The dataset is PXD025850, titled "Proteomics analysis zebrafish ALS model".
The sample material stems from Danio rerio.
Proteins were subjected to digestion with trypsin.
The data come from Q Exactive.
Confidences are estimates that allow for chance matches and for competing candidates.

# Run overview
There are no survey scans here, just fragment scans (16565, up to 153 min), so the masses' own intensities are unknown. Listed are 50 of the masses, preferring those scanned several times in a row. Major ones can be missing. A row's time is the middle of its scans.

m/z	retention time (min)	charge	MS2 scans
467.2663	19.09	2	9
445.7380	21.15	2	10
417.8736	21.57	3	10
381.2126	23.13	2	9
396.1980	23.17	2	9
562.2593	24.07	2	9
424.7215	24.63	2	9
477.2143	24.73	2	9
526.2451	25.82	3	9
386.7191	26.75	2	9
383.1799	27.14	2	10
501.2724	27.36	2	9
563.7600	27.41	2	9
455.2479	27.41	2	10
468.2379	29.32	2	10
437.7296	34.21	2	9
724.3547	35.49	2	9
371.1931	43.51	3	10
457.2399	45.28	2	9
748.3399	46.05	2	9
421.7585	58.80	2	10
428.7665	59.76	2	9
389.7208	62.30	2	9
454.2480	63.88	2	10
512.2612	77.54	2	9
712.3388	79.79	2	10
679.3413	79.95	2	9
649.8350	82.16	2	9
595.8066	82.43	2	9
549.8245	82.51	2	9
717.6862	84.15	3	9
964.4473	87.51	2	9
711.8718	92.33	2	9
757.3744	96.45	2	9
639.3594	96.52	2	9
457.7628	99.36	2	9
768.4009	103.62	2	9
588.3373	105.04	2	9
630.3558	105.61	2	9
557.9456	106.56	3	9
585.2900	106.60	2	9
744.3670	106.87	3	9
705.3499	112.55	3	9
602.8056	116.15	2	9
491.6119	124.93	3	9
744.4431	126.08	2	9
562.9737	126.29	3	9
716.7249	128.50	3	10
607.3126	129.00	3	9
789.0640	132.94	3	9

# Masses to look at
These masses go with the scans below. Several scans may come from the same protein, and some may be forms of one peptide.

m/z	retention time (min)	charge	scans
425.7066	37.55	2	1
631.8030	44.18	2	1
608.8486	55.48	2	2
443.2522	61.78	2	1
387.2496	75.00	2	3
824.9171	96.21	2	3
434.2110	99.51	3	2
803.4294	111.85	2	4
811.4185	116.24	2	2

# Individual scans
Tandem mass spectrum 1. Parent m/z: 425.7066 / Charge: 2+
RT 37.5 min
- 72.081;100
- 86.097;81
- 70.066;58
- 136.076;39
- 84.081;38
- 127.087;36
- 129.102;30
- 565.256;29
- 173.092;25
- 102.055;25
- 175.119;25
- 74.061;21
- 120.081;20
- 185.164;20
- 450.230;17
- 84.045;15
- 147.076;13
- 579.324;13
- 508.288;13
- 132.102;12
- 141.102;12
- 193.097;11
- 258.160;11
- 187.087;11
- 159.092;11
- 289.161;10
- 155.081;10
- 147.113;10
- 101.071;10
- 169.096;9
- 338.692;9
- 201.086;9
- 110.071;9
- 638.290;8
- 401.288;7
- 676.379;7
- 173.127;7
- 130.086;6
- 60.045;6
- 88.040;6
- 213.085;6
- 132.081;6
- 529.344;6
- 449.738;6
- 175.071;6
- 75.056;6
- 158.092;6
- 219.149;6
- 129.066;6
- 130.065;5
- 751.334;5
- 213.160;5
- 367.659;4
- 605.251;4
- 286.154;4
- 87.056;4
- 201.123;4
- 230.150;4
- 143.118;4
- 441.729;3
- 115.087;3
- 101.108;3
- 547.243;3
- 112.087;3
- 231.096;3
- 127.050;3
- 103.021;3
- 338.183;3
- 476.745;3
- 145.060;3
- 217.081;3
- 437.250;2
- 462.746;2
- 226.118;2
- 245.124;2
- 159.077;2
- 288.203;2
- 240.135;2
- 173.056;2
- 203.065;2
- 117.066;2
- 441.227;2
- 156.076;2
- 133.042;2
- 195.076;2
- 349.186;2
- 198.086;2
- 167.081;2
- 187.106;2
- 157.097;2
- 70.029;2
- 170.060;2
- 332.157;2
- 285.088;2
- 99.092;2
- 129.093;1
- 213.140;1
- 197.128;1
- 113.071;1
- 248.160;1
Sequence: VWDTSSR, likely
Source protein: Superkiller complex protein 8 (skic8, Q6P5M2), if the peptide is right
Peak identities:
175.119 → y1
349.186 → y3
450.230 → y4
565.256 → y5
751.334 → y6
286.154 → b2
158.092 → y1-NH3
245.124 → y2-NH3
332.157 → y3-NH3
547.243 → y5-H2O
367.659 → y6-NH3 2+
258.160 → a2
60.045 → Imm-S
72.081 → Imm-V
74.061 → Imm-T
88.040 → Imm-D
112.087 → Imm-R-NH3
159.092 → Imm-W

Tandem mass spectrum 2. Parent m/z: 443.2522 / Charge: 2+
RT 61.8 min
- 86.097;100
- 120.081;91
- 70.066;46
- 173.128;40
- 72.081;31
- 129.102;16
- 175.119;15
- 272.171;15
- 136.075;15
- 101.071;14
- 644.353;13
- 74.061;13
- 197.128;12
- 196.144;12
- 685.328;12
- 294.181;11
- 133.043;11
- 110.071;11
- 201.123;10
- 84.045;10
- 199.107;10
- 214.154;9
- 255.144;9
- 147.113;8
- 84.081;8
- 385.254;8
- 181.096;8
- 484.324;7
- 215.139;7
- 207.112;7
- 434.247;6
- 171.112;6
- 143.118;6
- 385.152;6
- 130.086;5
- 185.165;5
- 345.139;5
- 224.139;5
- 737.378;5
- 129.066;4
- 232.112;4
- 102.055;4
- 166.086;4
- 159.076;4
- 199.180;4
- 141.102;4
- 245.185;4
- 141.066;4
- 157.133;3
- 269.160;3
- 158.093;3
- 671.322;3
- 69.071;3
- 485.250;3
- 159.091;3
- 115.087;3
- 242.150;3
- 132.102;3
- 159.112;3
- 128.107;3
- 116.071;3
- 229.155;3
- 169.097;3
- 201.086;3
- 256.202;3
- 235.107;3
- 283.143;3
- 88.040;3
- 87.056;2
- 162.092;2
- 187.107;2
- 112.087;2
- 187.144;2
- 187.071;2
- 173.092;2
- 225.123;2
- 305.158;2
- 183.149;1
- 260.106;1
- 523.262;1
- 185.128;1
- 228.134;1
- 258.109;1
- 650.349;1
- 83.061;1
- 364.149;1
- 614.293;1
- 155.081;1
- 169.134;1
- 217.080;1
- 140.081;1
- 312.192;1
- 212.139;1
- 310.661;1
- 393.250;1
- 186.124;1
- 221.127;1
Sequence: QIC[Carbamidomethyl]VLPR, probable
Source protein: BPTI/Kunitz domain-containing protein precursor (si:dkeyp-73b11.8, A0AB13A905)
Peak identities:
175.119 → y1
272.171 → y2
385.254 → y3
484.324 → y4
644.353 → y5
242.150 → b2
158.093 → y1-NH3
255.144 → y2-NH3
224.139 → b2-H2O
225.123 → b2-NH3
385.152 → b3-NH3
101.071 → a1
214.154 → a2
434.247 → prec-H2O 2+
70.066 → Imm-P
72.081 → Imm-V
84.045 → Imm-Q-NH3
86.097 → Imm-L/I
112.087 → Imm-R-NH3
133.043 → Imm-C(cam)

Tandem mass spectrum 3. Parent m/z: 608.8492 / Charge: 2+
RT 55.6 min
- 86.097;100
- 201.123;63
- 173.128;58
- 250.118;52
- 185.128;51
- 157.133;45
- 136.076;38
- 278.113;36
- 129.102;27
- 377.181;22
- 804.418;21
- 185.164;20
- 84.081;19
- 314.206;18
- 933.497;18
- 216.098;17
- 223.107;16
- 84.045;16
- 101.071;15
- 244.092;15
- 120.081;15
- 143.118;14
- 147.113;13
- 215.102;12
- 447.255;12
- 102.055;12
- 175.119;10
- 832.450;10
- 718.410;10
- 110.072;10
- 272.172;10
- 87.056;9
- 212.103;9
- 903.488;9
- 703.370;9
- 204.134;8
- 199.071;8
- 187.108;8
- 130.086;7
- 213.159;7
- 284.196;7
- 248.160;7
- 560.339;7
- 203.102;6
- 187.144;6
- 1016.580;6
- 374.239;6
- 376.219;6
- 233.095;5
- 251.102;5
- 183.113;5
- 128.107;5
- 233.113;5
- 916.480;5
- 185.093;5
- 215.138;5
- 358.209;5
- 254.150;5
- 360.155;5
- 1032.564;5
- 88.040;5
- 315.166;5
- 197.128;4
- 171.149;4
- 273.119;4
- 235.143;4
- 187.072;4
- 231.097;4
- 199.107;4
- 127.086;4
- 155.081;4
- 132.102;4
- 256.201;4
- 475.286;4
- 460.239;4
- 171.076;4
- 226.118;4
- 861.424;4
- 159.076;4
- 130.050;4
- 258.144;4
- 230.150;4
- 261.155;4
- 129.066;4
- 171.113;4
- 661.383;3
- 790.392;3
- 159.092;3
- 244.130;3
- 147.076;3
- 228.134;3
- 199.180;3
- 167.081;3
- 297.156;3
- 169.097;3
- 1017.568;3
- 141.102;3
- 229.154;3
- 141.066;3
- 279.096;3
Sequence: TVIVTGGNTGIGK, probable
Source protein: Dehydrogenase/reductase (SDR family) member 13-like 1 (dhrs13l1, Q6P001)
Peak identities:
147.113 → y1
204.134 → y2
374.239 → y4
475.286 → y5
703.370 → y8
804.418 → y9
903.488 → y10
1016.580 → y11
201.123 → b2
314.206 → b3
129.102 → y1-H2O
130.086 → y1-NH3
187.108 → y2-NH3
315.166 → y7-NH3 2+
183.113 → b2-H2O
173.128 → a2
216.098 → int(TGG)
228.134 → int(GIG)
258.144 → int(VTG)
273.119 → int(GNT)
84.081 → Imm-K-NH3
86.097 → Imm-L/I
87.056 → Imm-N
Looks chimeric with: ALVTNGTLAQTK, 2+, precursor 608.85. Ions: b2 185.128, y2 248.160, b3 284.196, y3 376.219, y4 447.255, y5 560.339, y6 661.383, y7 718.410, y8 832.450, y9 933.497, y10 1032.564

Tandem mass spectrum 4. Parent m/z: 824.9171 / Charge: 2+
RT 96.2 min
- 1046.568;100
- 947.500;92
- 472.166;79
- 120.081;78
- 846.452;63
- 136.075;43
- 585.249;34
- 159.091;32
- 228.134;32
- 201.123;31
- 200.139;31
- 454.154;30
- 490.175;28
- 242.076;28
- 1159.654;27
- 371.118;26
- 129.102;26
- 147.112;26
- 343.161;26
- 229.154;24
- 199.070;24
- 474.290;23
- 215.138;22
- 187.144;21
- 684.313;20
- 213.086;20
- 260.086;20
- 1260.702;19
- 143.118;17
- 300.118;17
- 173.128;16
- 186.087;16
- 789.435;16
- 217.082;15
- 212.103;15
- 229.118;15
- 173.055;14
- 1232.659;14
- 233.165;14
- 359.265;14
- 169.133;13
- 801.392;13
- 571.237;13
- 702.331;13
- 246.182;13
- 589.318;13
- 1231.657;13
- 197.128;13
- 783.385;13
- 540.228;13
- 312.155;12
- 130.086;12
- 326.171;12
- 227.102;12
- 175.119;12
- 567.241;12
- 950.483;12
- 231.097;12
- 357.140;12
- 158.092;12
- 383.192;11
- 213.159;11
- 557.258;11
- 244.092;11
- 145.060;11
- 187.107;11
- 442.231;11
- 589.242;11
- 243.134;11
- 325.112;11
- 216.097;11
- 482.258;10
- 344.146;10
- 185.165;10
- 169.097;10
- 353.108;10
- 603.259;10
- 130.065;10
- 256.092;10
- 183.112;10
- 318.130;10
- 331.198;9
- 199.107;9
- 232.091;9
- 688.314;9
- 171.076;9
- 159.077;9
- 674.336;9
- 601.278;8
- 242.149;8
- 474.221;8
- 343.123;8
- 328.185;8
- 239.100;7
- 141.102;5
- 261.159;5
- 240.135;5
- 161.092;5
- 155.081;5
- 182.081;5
Sequence: DGSETIVTGSLDDLVK, confident
Source protein: Superkiller complex protein 8 (skic8, Q6P5M2)
Peak identities:
147.112 → y1
246.182 → y2
359.265 → y3
474.290 → y4
589.318 → y5
789.435 → y7
846.452 → y8
947.500 → y9
1046.568 → y10
1159.654 → y11
1260.702 → y12
173.055 → b2
260.086 → b3
490.175 → b5
603.259 → b6
702.331 → b7
129.102 → y1-H2O
130.086 → y1-NH3
229.154 → y2-NH3
242.076 → b3-H2O
371.118 → b4-H2O
472.166 → b5-H2O
585.249 → b6-H2O
684.313 → b7-H2O
145.060 → a2
232.091 → a3
674.336 → a7
159.077 → int(TG)
173.128 → int(VT-CO)
183.112 → int(VT-H2O)
185.165 → int(IV-CO)
187.144 → int(TI-CO)
197.128 → int(TI-H2O)
199.070 → int(SE-H2O)
201.123 → int(VT)
213.086 → int(ET-H2O)
213.159 → int(IV)
215.138 → int(TI)
217.082 → int(SE)
229.118 → int(LD)
231.097 → int(ET)
300.118 → int(SET-H2O)
318.130 → int(SET)
328.185 → int(DLV)
344.146 → int(LDD)

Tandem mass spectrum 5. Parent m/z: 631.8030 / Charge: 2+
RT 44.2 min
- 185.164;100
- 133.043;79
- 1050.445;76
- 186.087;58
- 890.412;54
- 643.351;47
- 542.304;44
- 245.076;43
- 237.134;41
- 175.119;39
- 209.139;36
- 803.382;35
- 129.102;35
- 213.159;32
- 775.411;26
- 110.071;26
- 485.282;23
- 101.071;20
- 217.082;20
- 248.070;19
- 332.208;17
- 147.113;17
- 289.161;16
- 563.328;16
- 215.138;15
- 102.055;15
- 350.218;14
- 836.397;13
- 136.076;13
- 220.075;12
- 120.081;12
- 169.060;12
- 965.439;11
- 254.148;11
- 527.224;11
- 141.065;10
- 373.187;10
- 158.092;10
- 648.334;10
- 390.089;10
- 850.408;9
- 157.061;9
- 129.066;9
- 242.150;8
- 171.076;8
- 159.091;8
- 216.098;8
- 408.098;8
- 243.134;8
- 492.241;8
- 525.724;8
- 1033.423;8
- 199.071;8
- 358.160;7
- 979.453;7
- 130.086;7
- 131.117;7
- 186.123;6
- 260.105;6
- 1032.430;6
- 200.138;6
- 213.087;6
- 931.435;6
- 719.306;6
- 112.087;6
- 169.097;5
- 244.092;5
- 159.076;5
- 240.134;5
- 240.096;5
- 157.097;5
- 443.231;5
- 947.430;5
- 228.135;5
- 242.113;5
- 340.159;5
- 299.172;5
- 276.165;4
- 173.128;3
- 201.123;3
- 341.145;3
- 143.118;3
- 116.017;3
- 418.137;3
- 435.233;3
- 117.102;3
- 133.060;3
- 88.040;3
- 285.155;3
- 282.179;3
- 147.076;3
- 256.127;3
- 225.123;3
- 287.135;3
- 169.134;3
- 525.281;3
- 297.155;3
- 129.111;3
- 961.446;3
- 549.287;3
Sequence: LVC[Carbamidomethyl]SC[Carbamidomethyl]TGPVNR, confident
Source protein: Uncharacterized protein LOC767682 (sb:cb283, Q08CQ0)
Peak identities:
175.119 → y1
289.161 → y2
485.282 → y4
542.304 → y5
643.351 → y6
803.382 → y7
890.412 → y8
1050.445 → y9
525.724 → y9 2+
213.159 → b2
373.187 → b3
158.092 → y1-NH3
525.281 → y5-NH3
1032.430 → y9-H2O
1033.423 → y9-NH3
185.164 → a2
254.148 → int(GPV)
256.127 → int(TGP)
390.089 → int(C[Carbamidomethyl]SC[Carbamidomethyl]-H2O)
408.098 → int(C[Carbamidomethyl]SC[Carbamidomethyl])
112.087 → Imm-R-NH3
133.043 → Imm-C(cam)
Looks chimeric with: DELQPDKPYR, 2+, precursor 630.81. Ions: b2 245.076, b3 358.160, y3 435.233, y4 563.328, y6 775.411

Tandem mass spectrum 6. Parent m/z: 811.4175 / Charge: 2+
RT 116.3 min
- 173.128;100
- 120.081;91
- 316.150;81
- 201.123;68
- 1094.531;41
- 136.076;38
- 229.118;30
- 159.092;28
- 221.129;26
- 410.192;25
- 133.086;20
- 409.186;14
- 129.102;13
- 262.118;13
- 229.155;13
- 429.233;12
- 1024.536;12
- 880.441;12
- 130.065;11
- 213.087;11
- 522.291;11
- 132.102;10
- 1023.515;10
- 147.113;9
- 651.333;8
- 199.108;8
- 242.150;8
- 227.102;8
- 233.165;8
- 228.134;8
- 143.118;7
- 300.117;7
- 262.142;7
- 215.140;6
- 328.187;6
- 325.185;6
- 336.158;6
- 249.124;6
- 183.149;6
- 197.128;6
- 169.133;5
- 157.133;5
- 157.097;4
Sequence: TVDLVDVTQEFLDK, confident
Source protein: N-terminal Xaa-Pro-Lys N-methyltransferase 1 (ntmt1, Q6NWX7)
Peak identities:
147.113 → y1
262.142 → y2
522.291 → y4
651.333 → y5
880.441 → y7
1094.531 → y9
201.123 → b2
316.150 → b3
429.233 → b4
129.102 → y1-H2O
173.128 → a2
229.118 → int(DL)
328.187 → int(VDL)
120.081 → Imm-F

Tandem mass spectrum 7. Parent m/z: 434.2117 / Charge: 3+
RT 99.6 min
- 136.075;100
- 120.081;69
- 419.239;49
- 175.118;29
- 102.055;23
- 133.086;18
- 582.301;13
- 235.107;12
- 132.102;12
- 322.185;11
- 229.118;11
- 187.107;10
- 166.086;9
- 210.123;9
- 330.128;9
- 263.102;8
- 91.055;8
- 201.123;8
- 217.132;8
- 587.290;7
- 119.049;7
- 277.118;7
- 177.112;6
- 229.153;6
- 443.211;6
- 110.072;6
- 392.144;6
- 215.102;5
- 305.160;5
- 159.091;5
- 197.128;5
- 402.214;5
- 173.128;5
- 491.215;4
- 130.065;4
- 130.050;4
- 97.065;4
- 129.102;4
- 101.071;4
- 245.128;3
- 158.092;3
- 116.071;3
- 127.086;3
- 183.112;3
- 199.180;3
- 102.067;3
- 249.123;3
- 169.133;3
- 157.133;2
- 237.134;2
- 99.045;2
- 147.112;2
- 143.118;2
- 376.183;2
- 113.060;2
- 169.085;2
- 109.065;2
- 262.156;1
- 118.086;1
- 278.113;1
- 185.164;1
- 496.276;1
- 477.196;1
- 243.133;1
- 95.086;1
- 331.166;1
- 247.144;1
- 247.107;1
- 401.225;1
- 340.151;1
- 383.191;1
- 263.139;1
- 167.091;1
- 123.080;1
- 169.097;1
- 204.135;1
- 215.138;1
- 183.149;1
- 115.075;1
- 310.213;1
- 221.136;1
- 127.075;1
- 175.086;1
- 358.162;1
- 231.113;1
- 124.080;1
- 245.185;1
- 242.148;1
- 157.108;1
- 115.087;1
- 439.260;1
Sequence: IDVDFEYPFR, confident
Source protein: Synaptophysin (sypa, B0S5B9)
Peak identities:
175.118 → y1
322.185 → y2
419.239 → y3
210.123 → y3 2+
582.301 → y4
229.118 → b2
443.211 → b4
157.108 → y1-H2O
158.092 → y1-NH3
305.160 → y2-NH3
401.225 → y3-H2O
402.214 → y3-NH3
201.123 → a2
187.107 → int(DV-CO)
215.102 → int(DV)
217.132 → int(PF-CO)
235.107 → int(DF-CO)
245.128 → int(PF)
249.123 → int(FE-CO)
263.102 → int(DF)
277.118 → int(FE)
330.128 → int(DVD)
392.144 → int(DFE)
477.196 → int(DVDF)
491.215 → int(VDFE)
102.055 → Imm-E
120.081 → Imm-F
136.075 → Imm-Y

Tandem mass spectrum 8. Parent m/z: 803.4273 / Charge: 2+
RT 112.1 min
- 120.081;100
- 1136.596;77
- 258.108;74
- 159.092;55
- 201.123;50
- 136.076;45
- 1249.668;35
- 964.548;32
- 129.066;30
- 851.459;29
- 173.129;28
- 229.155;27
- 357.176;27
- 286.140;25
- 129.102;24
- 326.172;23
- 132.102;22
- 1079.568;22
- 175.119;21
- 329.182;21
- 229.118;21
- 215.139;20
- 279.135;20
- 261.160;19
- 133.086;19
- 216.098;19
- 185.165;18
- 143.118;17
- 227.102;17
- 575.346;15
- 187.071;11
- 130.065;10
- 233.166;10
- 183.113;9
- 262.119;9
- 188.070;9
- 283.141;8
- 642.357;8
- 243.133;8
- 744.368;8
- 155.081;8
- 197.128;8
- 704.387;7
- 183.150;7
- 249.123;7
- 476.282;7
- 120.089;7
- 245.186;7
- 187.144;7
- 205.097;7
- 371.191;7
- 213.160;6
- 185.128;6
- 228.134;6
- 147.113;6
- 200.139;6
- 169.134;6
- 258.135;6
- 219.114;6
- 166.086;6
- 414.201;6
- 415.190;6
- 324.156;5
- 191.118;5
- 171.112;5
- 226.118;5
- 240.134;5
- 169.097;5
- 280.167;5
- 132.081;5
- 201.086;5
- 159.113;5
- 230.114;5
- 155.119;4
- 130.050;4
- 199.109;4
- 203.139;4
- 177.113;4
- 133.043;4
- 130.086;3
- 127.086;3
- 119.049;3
Sequence: AGEVLGDLFEVSTIR, confident
Source protein: Uncharacterized protein LOC767682 (sb:cb283, Q08CQ0)
Peak identities:
175.119 → y1
476.282 → y4
575.346 → y5
704.387 → y6
851.459 → y7
964.548 → y8
1079.568 → y9
1136.596 → y10
1249.668 → y11
129.066 → b2
258.108 → b3
357.176 → b4
230.114 → a3
329.182 → a4
286.140 → int(GEV)
120.081 → Imm-F

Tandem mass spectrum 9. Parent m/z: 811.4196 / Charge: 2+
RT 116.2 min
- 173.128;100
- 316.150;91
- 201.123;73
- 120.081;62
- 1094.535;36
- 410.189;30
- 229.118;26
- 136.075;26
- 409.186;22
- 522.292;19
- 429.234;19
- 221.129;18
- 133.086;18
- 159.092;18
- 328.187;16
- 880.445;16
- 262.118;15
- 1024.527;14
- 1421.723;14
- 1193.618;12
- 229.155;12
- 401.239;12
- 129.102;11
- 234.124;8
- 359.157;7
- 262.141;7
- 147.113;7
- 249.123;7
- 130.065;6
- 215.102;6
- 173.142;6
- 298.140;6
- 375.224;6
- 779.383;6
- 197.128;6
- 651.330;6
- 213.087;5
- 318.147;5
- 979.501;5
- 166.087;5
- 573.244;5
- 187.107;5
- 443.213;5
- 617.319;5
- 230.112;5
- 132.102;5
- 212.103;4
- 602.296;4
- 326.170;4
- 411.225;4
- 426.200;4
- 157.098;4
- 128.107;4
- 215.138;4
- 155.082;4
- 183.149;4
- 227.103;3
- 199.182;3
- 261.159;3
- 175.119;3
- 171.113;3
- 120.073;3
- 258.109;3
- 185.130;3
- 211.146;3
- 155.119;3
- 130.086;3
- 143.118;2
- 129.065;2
The same precursor as scan 6 and at about the same time. The peaks in common include that scan's b3, b4, y1, y2, y4, y5, y7 and y9.
Sequence: TVDLVDVTQEFLDK, confident
Source protein: N-terminal Xaa-Pro-Lys N-methyltransferase 1 (ntmt1, Q6NWX7)
Peak identities:
147.113 → y1
262.141 → y2
375.224 → y3
522.292 → y4
651.330 → y5
779.383 → y6
880.445 → y7
979.501 → y8
1094.535 → y9
1193.618 → y10
1421.723 → y12
201.123 → b2
316.150 → b3
429.234 → b4
129.102 → y1-H2O
130.086 → y1-NH3
298.140 → b3-H2O
411.225 → b4-H2O
173.128 → a2
401.239 → a4
187.107 → int(VD-CO)
212.103 → int(TQ-H2O)
215.102 → int(VD)
229.118 → int(DL)
230.112 → int(TQ)
258.109 → int(QE)
261.159 → int(FL)
328.187 → int(VDL)
359.157 → int(TQE)
443.213 → int(DLVD)
120.081 → Imm-F

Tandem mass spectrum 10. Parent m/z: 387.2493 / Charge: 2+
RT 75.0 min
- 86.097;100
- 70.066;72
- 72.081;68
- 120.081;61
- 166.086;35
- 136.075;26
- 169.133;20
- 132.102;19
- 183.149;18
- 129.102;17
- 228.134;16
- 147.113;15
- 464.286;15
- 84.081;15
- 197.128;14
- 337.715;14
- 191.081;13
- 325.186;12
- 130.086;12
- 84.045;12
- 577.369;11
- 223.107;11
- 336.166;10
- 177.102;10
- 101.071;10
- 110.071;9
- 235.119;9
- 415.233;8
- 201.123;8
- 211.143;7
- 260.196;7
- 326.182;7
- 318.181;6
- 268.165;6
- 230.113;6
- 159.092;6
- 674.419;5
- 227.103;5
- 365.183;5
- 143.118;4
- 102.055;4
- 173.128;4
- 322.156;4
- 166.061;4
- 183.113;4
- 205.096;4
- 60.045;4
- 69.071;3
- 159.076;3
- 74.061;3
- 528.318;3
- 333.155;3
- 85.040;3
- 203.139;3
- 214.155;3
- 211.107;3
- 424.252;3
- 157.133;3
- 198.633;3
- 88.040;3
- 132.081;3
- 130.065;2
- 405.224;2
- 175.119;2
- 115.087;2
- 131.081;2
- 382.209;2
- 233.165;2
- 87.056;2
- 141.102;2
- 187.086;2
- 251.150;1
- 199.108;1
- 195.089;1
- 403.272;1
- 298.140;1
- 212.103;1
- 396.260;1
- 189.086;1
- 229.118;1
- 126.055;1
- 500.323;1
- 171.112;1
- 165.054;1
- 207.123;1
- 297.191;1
Sequence: VPLGFIK, probable
Source protein: Synaptophysin (sypa, B0S5B9)
Peak identities:
147.113 → y1
260.196 → y2
464.286 → y4
577.369 → y5
674.419 → y6
337.715 → y6 2+
197.128 → b2
129.102 → y1-H2O
130.086 → y1-NH3
169.133 → a2
143.118 → int(LG-CO)
171.112 → int(LG)
177.102 → int(GF-CO)
183.149 → int(PL-CO)
205.096 → int(GF)
211.143 → int(PL)
268.165 → int(PLG)
318.181 → int(LGF)
415.233 → int(PLGF)
528.318 → int(PLGFI)
70.066 → Imm-P
72.081 → Imm-V
84.081 → Imm-K-NH3
86.097 → Imm-L/I
120.081 → Imm-F

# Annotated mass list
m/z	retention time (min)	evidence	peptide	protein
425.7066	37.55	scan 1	VWDTSSR (uncertain)	skic8, if the peptide is right
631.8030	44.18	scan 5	LVC[Carbamidomethyl]SC[Carbamidomethyl]TGPVNR	sb:cb283
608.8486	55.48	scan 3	TVIVTGGNTGIGK	dhrs13l1
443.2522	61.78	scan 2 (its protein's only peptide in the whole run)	QIC[Carbamidomethyl]VLPR	si:dkeyp-73b11.8 (rests on one peptide)
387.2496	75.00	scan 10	VPLGFIK	sypa
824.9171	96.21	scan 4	DGSETIVTGSLDDLVK	skic8
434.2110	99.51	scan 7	IDVDFEYPFR	sypa
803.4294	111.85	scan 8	AGEVLGDLFEVSTIR	sb:cb283
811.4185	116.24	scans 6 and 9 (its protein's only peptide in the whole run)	TVDLVDVTQEFLDK	ntmt1 (rests on one peptide)

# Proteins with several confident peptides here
- Scans 5 and 8: 2 peptides of Uncharacterized protein LOC767682 (sb:cb283, Q08CQ0). These scans cover residues 70-80 and 410-424 of its 512 residues.
- Scans 7 and 10: 2 peptides of Synaptophysin (sypa, B0S5B9). These scans cover residues 18-24 and 61-70 of its 294 residues.